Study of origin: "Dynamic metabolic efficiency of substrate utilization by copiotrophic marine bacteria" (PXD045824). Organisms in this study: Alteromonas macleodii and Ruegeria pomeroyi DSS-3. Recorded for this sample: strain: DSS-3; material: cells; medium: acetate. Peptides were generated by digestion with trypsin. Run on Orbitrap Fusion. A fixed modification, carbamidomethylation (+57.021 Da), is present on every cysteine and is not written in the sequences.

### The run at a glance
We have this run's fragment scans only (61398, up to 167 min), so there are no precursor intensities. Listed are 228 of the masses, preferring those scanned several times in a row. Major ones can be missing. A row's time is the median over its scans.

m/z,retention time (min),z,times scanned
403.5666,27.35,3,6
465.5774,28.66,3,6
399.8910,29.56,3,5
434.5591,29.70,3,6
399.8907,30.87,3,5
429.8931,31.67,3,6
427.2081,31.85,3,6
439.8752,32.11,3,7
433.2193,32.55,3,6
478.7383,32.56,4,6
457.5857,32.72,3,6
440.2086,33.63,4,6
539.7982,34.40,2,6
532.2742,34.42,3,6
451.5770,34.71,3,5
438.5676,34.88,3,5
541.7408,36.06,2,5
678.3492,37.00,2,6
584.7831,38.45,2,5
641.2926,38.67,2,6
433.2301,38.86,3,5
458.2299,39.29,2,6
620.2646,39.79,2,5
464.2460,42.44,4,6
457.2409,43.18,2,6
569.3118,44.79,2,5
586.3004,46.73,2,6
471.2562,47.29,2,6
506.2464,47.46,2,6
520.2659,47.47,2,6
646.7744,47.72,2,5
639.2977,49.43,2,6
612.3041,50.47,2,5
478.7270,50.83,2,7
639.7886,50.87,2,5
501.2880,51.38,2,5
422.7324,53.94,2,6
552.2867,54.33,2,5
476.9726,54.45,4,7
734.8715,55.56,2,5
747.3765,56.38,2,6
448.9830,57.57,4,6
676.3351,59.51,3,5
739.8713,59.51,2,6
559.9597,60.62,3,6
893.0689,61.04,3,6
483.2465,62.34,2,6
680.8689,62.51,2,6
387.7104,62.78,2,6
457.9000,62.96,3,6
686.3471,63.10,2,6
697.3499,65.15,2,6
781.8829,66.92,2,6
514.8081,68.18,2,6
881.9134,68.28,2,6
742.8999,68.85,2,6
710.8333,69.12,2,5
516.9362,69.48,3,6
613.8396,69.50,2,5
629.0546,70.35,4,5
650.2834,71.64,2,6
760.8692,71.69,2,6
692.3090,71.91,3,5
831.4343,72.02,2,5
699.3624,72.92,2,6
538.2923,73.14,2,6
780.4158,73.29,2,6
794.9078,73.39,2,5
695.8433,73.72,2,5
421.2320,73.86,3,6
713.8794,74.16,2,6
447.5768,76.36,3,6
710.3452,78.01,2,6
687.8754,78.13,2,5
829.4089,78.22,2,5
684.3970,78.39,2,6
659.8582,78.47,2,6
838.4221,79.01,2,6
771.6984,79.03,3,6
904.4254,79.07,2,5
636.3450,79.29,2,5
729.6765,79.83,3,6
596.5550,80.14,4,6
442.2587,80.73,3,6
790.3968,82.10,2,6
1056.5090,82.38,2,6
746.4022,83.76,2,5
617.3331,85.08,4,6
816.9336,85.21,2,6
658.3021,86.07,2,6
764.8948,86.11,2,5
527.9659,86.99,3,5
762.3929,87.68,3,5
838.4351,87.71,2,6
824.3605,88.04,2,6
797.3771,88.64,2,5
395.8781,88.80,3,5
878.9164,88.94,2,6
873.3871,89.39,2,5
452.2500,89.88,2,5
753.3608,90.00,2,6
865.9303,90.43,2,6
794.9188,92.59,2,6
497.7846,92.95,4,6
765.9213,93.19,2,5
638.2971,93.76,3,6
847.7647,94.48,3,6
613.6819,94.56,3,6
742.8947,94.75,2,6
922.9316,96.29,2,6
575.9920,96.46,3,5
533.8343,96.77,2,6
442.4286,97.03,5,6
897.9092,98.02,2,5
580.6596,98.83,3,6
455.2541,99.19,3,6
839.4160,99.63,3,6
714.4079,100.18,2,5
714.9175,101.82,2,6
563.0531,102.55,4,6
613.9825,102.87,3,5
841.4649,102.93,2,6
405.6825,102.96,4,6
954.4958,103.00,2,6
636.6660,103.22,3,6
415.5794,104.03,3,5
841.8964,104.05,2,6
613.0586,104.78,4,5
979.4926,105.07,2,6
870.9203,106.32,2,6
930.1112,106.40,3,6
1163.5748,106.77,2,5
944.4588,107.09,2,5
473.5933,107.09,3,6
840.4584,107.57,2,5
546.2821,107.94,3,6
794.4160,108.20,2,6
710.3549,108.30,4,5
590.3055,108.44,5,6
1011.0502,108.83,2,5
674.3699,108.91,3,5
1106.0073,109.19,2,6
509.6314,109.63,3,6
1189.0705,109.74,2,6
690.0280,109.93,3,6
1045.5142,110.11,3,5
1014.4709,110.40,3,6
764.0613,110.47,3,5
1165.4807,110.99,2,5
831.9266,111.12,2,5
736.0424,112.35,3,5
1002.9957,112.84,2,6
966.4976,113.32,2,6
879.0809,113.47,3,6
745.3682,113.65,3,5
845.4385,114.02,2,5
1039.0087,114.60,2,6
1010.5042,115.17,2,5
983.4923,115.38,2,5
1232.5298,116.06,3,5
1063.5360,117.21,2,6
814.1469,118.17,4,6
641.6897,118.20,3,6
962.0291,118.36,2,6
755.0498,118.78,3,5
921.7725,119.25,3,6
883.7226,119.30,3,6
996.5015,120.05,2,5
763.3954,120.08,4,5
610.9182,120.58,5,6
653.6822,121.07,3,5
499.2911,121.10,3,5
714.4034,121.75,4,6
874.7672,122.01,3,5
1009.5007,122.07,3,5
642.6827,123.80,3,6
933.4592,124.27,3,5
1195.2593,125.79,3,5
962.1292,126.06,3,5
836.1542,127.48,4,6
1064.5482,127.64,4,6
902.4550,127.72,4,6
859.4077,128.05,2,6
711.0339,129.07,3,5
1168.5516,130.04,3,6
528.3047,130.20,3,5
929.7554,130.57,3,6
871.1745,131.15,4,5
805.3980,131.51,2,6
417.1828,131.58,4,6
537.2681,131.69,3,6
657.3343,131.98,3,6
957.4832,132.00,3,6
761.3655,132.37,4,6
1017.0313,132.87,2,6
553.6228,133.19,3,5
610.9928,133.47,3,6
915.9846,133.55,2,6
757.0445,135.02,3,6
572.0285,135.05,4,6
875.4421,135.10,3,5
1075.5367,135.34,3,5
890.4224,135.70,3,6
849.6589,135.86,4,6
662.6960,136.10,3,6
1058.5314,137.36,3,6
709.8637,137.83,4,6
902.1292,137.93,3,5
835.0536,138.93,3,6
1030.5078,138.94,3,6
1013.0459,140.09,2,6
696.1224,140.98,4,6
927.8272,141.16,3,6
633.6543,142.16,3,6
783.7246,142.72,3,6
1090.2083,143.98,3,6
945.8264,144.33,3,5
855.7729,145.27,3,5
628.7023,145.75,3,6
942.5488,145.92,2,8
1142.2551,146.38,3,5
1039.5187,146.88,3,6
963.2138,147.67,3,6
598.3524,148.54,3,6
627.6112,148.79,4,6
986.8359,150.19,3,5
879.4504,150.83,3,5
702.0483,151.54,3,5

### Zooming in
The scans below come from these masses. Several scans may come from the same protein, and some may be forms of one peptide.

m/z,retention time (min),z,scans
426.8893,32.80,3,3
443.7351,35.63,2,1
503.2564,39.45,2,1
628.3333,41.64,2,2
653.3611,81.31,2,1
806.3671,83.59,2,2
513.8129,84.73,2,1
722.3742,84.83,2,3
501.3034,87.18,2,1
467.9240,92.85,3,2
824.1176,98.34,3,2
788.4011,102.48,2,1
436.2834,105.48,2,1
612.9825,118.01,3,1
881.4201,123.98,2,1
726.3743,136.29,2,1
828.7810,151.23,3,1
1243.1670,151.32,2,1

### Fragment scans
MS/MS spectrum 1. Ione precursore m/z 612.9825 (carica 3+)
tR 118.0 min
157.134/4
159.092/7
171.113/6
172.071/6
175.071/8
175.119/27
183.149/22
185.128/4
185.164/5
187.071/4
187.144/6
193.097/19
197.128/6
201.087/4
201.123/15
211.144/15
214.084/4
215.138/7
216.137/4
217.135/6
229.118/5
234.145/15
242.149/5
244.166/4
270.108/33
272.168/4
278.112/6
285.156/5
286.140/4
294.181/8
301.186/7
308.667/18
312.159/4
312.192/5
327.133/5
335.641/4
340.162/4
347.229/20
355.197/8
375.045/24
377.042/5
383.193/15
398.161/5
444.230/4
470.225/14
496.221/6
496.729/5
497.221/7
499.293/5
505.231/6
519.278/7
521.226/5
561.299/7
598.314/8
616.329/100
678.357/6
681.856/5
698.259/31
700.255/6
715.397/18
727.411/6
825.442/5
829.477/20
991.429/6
Call: unassigned

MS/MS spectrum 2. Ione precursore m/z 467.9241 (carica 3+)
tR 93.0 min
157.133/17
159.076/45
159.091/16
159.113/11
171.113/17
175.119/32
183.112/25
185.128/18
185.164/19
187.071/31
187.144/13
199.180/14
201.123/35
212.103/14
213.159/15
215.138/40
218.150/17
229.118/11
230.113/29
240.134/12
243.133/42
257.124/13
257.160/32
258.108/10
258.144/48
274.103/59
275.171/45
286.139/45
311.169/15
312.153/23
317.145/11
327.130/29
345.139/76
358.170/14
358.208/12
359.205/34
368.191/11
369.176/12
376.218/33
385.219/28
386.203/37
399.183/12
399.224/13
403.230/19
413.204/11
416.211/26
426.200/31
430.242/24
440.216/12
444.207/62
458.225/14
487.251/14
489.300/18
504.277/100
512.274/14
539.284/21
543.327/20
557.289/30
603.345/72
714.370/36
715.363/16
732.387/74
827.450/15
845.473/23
Call: SADAVLLEVTQQK - 99%
Ion assignments:
  159.08 b2+
  171.11 int. AV
  183.11 int. VT-H2O
  185.16 int. VL-CO
  187.07 int. AD
  201.12 int. VT
  212.10 int. TQ-H2O
  213.16 int. VL
  215.14 int. LE-CO
  229.12 int. EV
  230.11 int. TQ
  243.13 int. LE
  257.12 int. QQ
  257.16 y2-H2O+
  258.11 int. ADA
  258.14 y2-NH3+
  274.10 b3+
  275.17 y2+
  286.14 int. DAV
  317.15 a4+
  327.13 b4-H2O+
  345.14 b4+
  358.17 int. TQQ
  385.22 y3-H2O+
  386.20 y3-NH3+
  399.22 int. DAVL
  403.23 y3+
  416.21 a5+
  426.20 b5-H2O+
  444.21 b5+
  458.23 int. EVTQ
  487.25 y4-NH3+
  504.28 y4+
  539.28 b6-H2O+
  557.29 b6+
  603.35 y5+
  714.37 y6-H2O+
  715.36 y6-NH3+
  732.39 y6+
  845.47 y7+

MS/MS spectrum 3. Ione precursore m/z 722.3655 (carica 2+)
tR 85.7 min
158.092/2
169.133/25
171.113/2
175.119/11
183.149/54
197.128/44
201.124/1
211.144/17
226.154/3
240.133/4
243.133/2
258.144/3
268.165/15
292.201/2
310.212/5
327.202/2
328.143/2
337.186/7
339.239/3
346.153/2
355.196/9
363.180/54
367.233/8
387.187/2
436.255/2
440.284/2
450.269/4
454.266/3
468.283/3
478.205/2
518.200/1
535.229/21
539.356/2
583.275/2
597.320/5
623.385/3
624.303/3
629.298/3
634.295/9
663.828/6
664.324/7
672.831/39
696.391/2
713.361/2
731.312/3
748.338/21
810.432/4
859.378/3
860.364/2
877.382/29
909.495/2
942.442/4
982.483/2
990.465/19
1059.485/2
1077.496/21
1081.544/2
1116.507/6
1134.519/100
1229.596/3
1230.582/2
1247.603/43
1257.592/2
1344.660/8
Call: VPIGSLENVGDGMR - 99%
Ion assignments:
  158.09 y1-NH3+
  169.13 a2+
  171.11 int. IG
  175.12 y1+
  183.15 int. PI-CO
  197.13 b2+
  201.12 int. SL
  211.14 int. PI
  240.13 int. IGS-H2O
  243.13 int. LE
  258.14 int. IGS
  268.17 int. PIG
  292.20 b3-H2O+
  310.21 b3+
  339.24 a4+
  346.15 y3-NH3+
  355.20 int. PIGS
  363.18 y3+
  367.23 b4+
  387.19 int. GSLE
  436.26 b5-H2O+
  454.27 b5+
  468.28 int. PIGSL
  478.21 y4+
  518.20 y5-NH3+
  535.23 y5+
  597.32 int. PIGSLE
  624.30 y12++
  634.30 y6+
  663.83 y13-H2O++
  664.32 y13-NH3++
  672.83 y13++
  696.39 b7+
  713.36 prec-H2O++
  731.31 y7-NH3+
  748.34 y7+
  810.43 b8+
  859.38 y8-H2O+
  877.38 y8+
  909.50 b9+
  990.47 y9+
  1059.49 y10-H2O+
  1077.50 y10+
  1081.54 b11+
  1116.51 y11-H2O+
  1134.52 y11+
  1229.60 y12-H2O+
  1230.58 y12-NH3+
  1247.60 y12+
  1344.66 y13+

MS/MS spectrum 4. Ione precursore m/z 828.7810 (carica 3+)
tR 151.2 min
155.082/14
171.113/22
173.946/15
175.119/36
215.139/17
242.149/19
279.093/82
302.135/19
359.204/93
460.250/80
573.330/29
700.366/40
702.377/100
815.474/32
Call: VAADPFVIEDVVTAEILELTPSR - 90%
Ion assignments:
  171.11 b2+
  175.12 y1+
  215.14 int. LT
  242.15 b3+
  302.14 int. TAE
  359.20 y3+
  460.25 y4+
  573.33 y5+
  700.37 b7+
  702.38 y6+

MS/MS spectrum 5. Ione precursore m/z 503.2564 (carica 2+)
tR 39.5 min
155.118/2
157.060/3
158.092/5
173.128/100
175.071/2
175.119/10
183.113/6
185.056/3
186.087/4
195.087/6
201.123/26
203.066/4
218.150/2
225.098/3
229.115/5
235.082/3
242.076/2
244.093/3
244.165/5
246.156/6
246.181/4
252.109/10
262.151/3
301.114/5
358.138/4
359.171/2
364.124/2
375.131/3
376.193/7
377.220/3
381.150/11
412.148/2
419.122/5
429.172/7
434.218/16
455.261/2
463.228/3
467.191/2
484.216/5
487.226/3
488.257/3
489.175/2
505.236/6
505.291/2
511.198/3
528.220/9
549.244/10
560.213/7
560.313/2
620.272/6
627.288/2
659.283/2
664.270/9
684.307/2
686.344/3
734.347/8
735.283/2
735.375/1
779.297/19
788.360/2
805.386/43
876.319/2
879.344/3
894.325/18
Call: TVANDQMVK - 90%
Ion assignments:
  158.09 int. AN-CO
  173.13 a2+
  183.11 b2-H2O+
  186.09 int. AN
  201.12 b2+
  244.09 int. DQ
  244.17 a3+
  246.18 y2+
  301.11 int. AND
  358.14 int. NDQ
  359.17 int. QMV
  375.13 int. DQM
  377.22 y3+
  429.17 int. ANDQ
  488.26 y4-NH3+
  489.18 int. NDQM
  734.35 y6+
  788.36 y7-NH3+
  805.39 y7+
Likely interfering peptide: NHEFVGSDDENSR, 3+, precursor 502.55. Ions: y1+ 175.12, b2+ 252.11, y2+ 262.15, y3+ 376.19, b3+ 381.15, y4+ 505.24, b4+ 528.22, b5+ 627.29, b6+ 684.31, y8+ 879.34

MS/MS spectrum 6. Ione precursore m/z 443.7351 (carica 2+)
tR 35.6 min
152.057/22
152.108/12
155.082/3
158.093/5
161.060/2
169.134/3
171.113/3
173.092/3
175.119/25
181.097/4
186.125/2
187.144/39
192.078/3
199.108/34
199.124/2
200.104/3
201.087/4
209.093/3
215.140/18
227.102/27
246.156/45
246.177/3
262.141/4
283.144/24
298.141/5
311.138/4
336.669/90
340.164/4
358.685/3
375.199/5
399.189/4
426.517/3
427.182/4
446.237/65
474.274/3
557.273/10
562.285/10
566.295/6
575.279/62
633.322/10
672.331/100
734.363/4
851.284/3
Call: LTPEAEAR - 99%
Ion assignments:
  158.09 y1-NH3+
  171.11 int. TP-CO
  173.09 int. EA-CO
  175.12 y1+
  181.10 int. TP-H2O
  187.14 a2+
  199.11 int. TP
  201.09 int. EA
  209.09 int. PE-H2O
  215.14 b2+
  227.10 int. PE
  246.16 y2+
  298.14 int. PEA
  336.67 y6++
  375.20 y3+
  399.19 int. TPEA
  427.18 int. PEAE
  446.24 y4+
  557.27 y5-H2O+
  575.28 y5+
  672.33 y6+

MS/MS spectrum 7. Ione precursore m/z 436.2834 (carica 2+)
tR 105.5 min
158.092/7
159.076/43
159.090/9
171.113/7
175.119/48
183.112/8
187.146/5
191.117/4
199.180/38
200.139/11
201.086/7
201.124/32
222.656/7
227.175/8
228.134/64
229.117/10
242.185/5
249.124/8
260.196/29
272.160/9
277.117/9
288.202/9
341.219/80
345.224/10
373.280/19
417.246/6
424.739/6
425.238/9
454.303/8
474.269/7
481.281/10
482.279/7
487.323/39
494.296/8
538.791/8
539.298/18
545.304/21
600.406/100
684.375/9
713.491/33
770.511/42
Call: TGILNLLK - 99%
Ion assignments:
  159.08 b2+
  242.19 y2-H2O+
  260.20 y2+
  272.16 b3+
  373.28 y3+
  454.30 int. ILNL
  487.32 y4+
  600.41 y5+
  713.49 y6+
  770.51 y7+
Likely interfering peptide: LLNPDVLAEAVR, 3+, precursor 437.25. Ions: y1+ 175.12, b2+ 227.18, b3+ 341.22, y3+ 345.22, y4+ 474.27, y5+ 545.30

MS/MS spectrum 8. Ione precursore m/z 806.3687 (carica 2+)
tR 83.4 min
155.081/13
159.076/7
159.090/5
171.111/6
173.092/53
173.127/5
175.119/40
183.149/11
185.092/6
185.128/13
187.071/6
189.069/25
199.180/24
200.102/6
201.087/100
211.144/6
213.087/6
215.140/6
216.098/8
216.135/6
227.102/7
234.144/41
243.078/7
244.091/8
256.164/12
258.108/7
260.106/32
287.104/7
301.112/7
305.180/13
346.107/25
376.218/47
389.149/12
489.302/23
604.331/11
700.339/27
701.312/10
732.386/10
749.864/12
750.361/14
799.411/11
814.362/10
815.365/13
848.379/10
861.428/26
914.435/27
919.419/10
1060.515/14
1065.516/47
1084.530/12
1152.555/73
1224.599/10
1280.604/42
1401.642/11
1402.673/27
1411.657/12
Call: AEMGASGFEQDLAASK - 99%
Ion assignments:
  159.08 int. AS
  173.09 a2+
  185.13 int. LA
  189.07 int. MG
  201.09 b2+
  216.10 int. GAS
  216.14 y2-H2O+
  234.14 y2+
  244.09 int. QD
  256.16 int. LAA
  258.11 int. EQ
  260.11 int. MGA
  305.18 y3+
  376.22 y4+
  389.15 b4+
  489.30 y5+
  604.33 y6+
  732.39 y7+
  861.43 y8+
  1065.52 y10+
  1152.56 y11+
  1280.60 y13+
  1411.66 y14+

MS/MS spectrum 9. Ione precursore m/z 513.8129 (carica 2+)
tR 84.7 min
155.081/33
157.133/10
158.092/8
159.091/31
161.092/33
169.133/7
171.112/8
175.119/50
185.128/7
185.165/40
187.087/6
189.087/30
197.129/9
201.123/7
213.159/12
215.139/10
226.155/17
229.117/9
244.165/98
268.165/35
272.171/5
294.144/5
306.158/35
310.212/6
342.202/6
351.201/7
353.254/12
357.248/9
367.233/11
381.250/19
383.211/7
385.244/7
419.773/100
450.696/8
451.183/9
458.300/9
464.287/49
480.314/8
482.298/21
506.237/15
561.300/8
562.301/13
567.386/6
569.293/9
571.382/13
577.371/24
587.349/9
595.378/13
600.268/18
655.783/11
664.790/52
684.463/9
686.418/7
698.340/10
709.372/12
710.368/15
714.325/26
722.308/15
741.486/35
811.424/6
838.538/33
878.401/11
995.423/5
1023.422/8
Call: STPGLLTIPK - 99%
Ion assignments:
  161.09 a2+
  189.09 b2+
  226.16 y2-H2O+
  244.17 y2+
  268.17 int. PGL
  357.25 y3+
  381.25 int. PGLL
  385.24 int. GLLT
  419.77 y8++
  458.30 y4+
  482.30 int. PGLLT
  571.38 y5+
  595.38 int. PGLLTI
  684.46 y6+
  741.49 y7+
  838.54 y8+

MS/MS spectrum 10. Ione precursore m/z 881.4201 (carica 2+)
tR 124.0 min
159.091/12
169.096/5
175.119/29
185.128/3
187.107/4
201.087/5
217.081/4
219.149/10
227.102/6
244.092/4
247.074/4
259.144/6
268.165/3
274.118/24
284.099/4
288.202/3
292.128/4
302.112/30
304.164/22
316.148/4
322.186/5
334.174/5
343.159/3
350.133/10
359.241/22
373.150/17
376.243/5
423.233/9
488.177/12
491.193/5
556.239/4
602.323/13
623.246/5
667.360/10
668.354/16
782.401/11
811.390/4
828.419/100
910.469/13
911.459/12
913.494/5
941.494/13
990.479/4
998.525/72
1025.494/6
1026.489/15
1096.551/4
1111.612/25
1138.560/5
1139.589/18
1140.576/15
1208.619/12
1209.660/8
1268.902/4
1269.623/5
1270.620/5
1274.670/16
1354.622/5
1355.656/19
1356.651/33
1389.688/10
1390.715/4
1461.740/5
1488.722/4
Call: DWADYLGLPEGADLAR - 90%
Ion assignments:
  159.09 Imm-W
  175.12 y1+
  185.13 int. LA
  227.10 int. PE
  244.09 int. GAD
  268.17 int. GLP
  274.12 a2+
  284.10 b2-H2O+
  302.11 b2+
  334.17 int. YLG
  350.13 int. ADY
  359.24 y3+
  373.15 b3+
  488.18 b4+
  602.32 y6+
  811.39 y8-NH3+
  828.42 y8+
  941.49 y9+
  998.53 y10+
  1111.61 y11+
  1274.67 y12+
  1389.69 y13+

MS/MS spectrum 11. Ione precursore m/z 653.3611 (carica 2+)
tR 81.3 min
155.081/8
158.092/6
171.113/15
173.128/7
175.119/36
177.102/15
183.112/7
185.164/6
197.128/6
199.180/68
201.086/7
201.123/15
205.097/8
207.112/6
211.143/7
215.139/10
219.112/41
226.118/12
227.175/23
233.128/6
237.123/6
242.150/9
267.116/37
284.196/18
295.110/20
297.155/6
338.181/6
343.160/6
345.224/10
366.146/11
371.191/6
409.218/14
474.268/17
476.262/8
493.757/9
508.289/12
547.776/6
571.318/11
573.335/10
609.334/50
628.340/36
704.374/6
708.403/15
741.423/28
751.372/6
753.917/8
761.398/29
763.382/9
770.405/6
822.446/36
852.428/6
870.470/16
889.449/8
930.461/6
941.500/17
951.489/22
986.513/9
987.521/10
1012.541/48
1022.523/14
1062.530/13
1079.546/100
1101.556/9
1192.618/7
Call: LLGAENVTVAYR - 99%
Ion assignments:
  158.09 y1-NH3+
  171.11 int. LG
  173.13 int. VT-CO
  175.12 y1+
  183.11 int. VT-H2O
  199.18 a2+
  201.09 int. AE
  201.12 int. VT
  227.18 b2+
  242.15 int. LGA
  284.20 b3+
  338.18 y2+
  343.16 int. ENV
  371.19 int. LGAE
  409.22 y3+
  508.29 y4+
  609.33 y5+
  708.40 y6+
  822.45 y7+
  951.49 y8+
  1022.52 y9+
  1079.55 y10+

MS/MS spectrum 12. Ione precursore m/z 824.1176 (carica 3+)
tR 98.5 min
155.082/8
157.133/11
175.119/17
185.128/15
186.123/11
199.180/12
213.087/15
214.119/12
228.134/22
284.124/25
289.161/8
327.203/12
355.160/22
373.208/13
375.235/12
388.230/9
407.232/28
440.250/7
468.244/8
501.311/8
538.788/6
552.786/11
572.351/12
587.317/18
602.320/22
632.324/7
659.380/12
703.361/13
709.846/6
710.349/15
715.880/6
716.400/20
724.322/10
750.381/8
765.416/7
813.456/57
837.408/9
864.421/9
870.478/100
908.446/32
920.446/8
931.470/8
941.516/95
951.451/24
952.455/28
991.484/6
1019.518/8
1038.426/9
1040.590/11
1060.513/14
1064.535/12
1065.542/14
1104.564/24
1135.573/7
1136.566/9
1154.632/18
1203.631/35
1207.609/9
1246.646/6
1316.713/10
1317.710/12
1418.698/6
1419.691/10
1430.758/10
Call: LASGEEIHAPVVINVAGPGSAIVNR - 99%
Ion assignments:
  155.08 int. GP
  157.13 a2+
  175.12 y1+
  185.13 b2+
  186.12 int. NV-CO
  214.12 int. NV
  228.13 int. IN
  289.16 y2+
  327.20 int. VIN
  388.23 y3+
  407.23 y8++
  501.31 y4+
  552.79 b11++
  572.35 y5+
  602.32 b12++
  659.38 y6+
  715.88 b14++
  716.40 y7+
  765.42 b15++
  813.46 y8+
  837.41 b8+
  870.48 y9+
  908.45 b9+
  941.52 y10+
  1040.59 y11+
  1104.56 b11+
  1154.63 y12+
  1203.63 b12+
  1316.71 b13+
  1317.71 b13+ M+1
  1430.76 b14+

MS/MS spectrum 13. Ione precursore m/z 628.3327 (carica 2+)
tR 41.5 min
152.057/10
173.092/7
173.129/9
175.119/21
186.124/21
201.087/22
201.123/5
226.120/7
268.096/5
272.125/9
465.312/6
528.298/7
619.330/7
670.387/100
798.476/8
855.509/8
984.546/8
Call: EAAEGKPVEIGR - 99%
Ion assignments:
  173.09 a2+
  175.12 y1+
  186.12 int. GK
  201.09 b2+
  272.13 b3+
  528.30 y10++
  619.33 prec-H2O++
  670.39 y6+
  798.48 y7+
  855.51 y8+
  984.55 y9+

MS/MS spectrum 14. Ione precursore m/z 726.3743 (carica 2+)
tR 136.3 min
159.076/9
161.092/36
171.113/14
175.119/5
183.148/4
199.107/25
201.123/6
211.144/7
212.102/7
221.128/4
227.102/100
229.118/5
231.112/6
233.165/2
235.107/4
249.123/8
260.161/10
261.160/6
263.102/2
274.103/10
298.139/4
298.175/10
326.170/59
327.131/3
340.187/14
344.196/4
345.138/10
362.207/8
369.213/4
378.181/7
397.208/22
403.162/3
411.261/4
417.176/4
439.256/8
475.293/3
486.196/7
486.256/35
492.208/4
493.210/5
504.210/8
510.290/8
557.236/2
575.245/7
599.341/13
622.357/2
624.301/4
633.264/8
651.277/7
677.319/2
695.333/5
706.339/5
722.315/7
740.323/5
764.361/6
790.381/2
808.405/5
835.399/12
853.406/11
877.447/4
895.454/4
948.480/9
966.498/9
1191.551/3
Call: ASADFTFLLPEVAA - 99%
Ion assignments:
  159.08 b2+
  161.09 y2+
  212.10 b3-H2O+
  260.16 y3+
  274.10 int. SAD
  326.17 int. PEV
  327.13 b4-H2O+
  340.19 int. LPE
  344.20 int. TFL-H2O
  345.14 b4+
  362.21 int. TFL
  397.21 int. PEVA
  439.26 int. LPEV
  475.29 int. TFLL
  486.26 y5+
  492.21 b5+
  575.25 b6-H2O+
  599.34 y6+
  722.32 b7-H2O+
  740.32 b7+
  835.40 b8-H2O+
  853.41 b8+
  948.48 b9-H2O+
  966.50 b9+

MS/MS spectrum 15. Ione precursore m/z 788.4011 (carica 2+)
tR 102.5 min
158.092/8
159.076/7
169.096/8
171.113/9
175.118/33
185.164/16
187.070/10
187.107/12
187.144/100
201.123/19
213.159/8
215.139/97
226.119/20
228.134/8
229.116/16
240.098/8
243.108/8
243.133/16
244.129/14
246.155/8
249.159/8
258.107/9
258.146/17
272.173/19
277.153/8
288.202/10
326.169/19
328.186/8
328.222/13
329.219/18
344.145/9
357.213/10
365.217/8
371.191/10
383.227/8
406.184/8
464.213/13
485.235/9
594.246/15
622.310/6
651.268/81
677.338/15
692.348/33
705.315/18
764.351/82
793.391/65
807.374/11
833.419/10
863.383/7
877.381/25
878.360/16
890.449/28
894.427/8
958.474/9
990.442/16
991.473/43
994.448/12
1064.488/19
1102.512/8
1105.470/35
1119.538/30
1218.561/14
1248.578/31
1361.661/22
Call: TILEQNILGGMCAR - 99%
Ion assignments:
  158.09 y1-NH3+
  171.11 int. LG
  175.12 y1+
  187.14 a2+
  215.14 b2+
  228.13 int. NI
  240.10 int. EQ-H2O
  243.11 int. QN
  243.13 int. LE
  246.16 y2+
  258.11 int. EQ
  328.22 b3+
  371.19 int. LEQ
  406.18 y3+
  485.24 int. LEQN
  594.25 y5+
  651.27 y6+
  764.35 y7+
  991.47 y9+
  1102.51 y10-NH3+
  1119.54 y10+
  1248.58 y11+
  1361.66 y12+

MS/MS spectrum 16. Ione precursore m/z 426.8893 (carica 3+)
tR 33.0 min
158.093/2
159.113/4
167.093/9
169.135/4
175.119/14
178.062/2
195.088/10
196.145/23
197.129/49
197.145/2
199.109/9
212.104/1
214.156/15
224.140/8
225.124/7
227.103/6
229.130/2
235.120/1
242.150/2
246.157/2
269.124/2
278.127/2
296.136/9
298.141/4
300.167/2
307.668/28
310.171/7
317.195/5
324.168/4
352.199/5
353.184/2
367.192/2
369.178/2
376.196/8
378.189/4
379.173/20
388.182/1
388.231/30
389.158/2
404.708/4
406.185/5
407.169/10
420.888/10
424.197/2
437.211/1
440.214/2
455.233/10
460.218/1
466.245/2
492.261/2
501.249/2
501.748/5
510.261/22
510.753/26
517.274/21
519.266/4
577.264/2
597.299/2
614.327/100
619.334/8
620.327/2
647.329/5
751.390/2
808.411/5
Call: QIQTGHPEAAAR - 99%
Ion assignments:
  158.09 y1-NH3+
  167.09 int. GH-CO
  175.12 y1+
  195.09 int. GH
  199.11 int. PE-CO
  214.16 a2+
  224.14 b2-H2O+
  225.12 b2-NH3+
  227.10 int. PE
  229.13 y2-NH3+
  235.12 int. HP
  242.15 b2+
  246.16 y2+
  278.13 int. TGH-H2O
  296.14 int. TGH
  298.14 int. PEA
  300.17 y3-NH3+
  307.67 y6++
  317.20 y3+
  324.17 b6-H2O++
  352.20 b3-H2O+
  353.18 b3-NH3+
  367.19 y7-H2O++
  369.18 int. PEAA
  376.20 y7++
  388.23 y4+
  404.71 y8++
  420.89 prec-H2O+++
  424.20 int. QTGH
  437.21 b8-H2O++
  440.21 int. PEAAA
  455.23 y9++
  510.75 y10-NH3++
  517.27 y5+
  519.27 y10++
  597.30 y6-NH3+
  614.33 y6+
  647.33 b6-H2O+
  751.39 y7+
  808.41 y8+

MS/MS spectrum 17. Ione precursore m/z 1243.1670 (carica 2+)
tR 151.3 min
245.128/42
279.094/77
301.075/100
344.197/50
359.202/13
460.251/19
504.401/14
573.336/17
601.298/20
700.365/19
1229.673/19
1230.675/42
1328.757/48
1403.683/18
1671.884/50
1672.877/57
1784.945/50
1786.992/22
Call: VAADPFVIEDVVTAEILELTPSR at M+1 - 90%
Ion assignments:
  245.13 int. PF
  344.20 int. PFV
  359.20 y3+
  460.25 y4+
  573.34 y5+
  601.30 b6+
  700.37 b7+
  1229.67 y11+
  1230.68 y11+ M+1
  1671.88 y15+
  1672.88 y15+ M+1

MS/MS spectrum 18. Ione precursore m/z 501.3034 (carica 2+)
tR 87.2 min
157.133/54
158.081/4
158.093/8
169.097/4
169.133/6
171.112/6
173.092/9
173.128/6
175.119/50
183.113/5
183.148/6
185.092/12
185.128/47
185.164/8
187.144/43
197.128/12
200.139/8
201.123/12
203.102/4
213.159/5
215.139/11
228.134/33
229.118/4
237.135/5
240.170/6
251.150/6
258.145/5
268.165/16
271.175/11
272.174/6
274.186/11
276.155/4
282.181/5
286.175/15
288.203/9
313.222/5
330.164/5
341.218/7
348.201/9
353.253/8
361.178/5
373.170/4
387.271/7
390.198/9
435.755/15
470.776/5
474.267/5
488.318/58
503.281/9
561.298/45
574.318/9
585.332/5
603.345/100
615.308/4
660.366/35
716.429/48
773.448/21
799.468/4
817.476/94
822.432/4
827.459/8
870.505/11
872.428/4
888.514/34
Call: LATLDTVLR - 99%
Ion assignments:
  157.13 a2+
  158.09 y1-NH3+
  173.09 int. AT
  173.13 int. TV-CO
  175.12 y1+
  183.11 int. TV-H2O
  185.13 b2+
  185.16 int. VL-CO
  187.14 int. TL-CO
  197.13 int. TL-H2O
  201.12 int. TV
  213.16 int. VL
  215.14 int. TL
  229.12 int. LD
  268.17 b3-H2O+
  271.18 y2-NH3+
  286.18 b3+
  288.20 y2+
  330.16 int. TLD
  387.27 y3+
  435.76 y8-H2O++
  488.32 y4+
  585.33 y5-H2O+
  603.35 y5+
  716.43 y6+
  799.47 y7-H2O+
  817.48 y7+
  870.51 y8-H2O+
  888.51 y8+
Likely interfering peptide: GGILVSLADR, 2+, precursor 500.79. Ions: b3+ 228.13, b4+ 341.22, y4+ 474.27, y5+ 561.30, y6+ 660.37, y7+ 773.45

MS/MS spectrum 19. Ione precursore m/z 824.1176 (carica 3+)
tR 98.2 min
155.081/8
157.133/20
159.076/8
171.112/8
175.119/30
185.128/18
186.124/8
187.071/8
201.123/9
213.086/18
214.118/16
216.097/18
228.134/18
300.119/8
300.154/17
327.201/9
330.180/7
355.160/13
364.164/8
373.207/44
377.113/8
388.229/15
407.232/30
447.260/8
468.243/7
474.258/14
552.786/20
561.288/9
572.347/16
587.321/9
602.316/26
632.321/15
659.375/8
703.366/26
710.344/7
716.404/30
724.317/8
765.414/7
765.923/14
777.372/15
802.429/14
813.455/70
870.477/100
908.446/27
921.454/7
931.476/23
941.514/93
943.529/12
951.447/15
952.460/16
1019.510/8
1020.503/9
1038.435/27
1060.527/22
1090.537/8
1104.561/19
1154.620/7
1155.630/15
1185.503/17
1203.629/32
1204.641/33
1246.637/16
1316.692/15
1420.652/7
The same precursor as scan 12 and at about the same time. The peaks in common include that scan's y5+, y6+, y7+, y8+, y8++, y9+, y10+ and y12+.
Call: LASGEEIHAPVVINVAGPGSAIVNR - 99%
Ion assignments:
  155.08 int. GP
  157.13 a2+
  159.08 int. AS
  171.11 int. VA
  175.12 y1+
  185.13 b2+
  186.12 int. NV-CO
  187.07 int. GE
  214.12 int. NV
  216.10 int. ASG
  228.13 int. IN
  327.20 int. VIN
  388.23 y3+
  407.23 y8++
  552.79 b11++
  572.35 y5+
  602.32 b12++
  659.38 y6+
  716.40 y7+
  765.41 b15++
  813.46 y8+
  870.48 y9+
  908.45 b9+
  941.51 y10+
  1104.56 b11+
  1154.62 y12+
  1203.63 b12+
  1204.64 b12+ M+1

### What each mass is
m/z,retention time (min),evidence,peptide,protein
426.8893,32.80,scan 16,QIQTGHPEAAAR,Pyridine nucleotide-disulfide oxidoreductase family protein (Q5LSJ2)
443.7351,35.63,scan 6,LTPEAEAR,GumN family protein (Q5LNQ8)
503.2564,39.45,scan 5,TVANDQMVK,"Oxidoreductase, FAD-binding protein (Q5LVX8)"
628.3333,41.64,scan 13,EAAEGKPVEIGR,Pyridine nucleotide-disulfide oxidoreductase family protein (Q5LSJ2)
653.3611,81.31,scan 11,LLGAENVTVAYR,Pyridine nucleotide-disulfide oxidoreductase family protein (Q5LSJ2)
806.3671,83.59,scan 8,AEMGASGFEQDLAASK,Pyridine nucleotide-disulfide oxidoreductase family protein (Q5LSJ2)
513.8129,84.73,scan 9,STPGLLTIPK,GumN family protein (Q5LNQ8)
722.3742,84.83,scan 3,VPIGSLENVGDGMR,GumN family protein (Q5LNQ8)
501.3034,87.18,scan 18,LATLDTVLR,GumN family protein (Q5LNQ8)
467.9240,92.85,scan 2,SADAVLLEVTQQK,GumN family protein (Q5LNQ8)
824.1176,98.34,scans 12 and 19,LASGEEIHAPVVINVAGPGSAIVNR,"Oxidoreductase, FAD-binding protein (Q5LVX8)"
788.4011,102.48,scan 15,TILEQNILGGMCAR,Pyridine nucleotide-disulfide oxidoreductase family protein (Q5LSJ2)
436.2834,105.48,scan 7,TGILNLLK,GumN family protein (Q5LNQ8)
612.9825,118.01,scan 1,unlabelled,-
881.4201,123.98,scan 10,DWADYLGLPEGADLAR,"Oxidoreductase, FAD-binding protein (Q5LVX8)"
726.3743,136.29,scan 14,ASADFTFLLPEVAA,YCII-related domain-containing protein (Q5LS68)
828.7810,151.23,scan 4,VAADPFVIEDVVTAEILELTPSR,YCII-related domain-containing protein (Q5LS68)
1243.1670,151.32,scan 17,VAADPFVIEDVVTAEILELTPSR at M+1,YCII-related domain-containing protein (Q5LS68)

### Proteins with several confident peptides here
- Scans 2, 3, 6, 7, 9 and 18: 6 peptides of GumN family protein (SPO3145, Q5LNQ8). These scans cover residues 41-48, 99-130, 201-214 and 320-327 of its 338 residues.
- Scans 4, 14 and 17: 2 peptides of YCII-related domain-containing protein (SPO1901, Q5LS68). These scans cover residues 63-99 of its 99 residues.
- Scans 5, 10, 12 and 19: 3 peptides of Oxidoreductase, FAD-binding protein (SPO0567, Q5LVX8). These scans cover residues 72-87, 98-106 and 211-235 of its 434 residues.
- Scans 8, 11, 13, 15 and 16: 5 peptides of Pyridine nucleotide-disulfide oxidoreductase family protein (SPO1776, Q5LSJ2). These scans cover residues 67-92, 107-118, 297-308 and 312-327 of its 444 residues.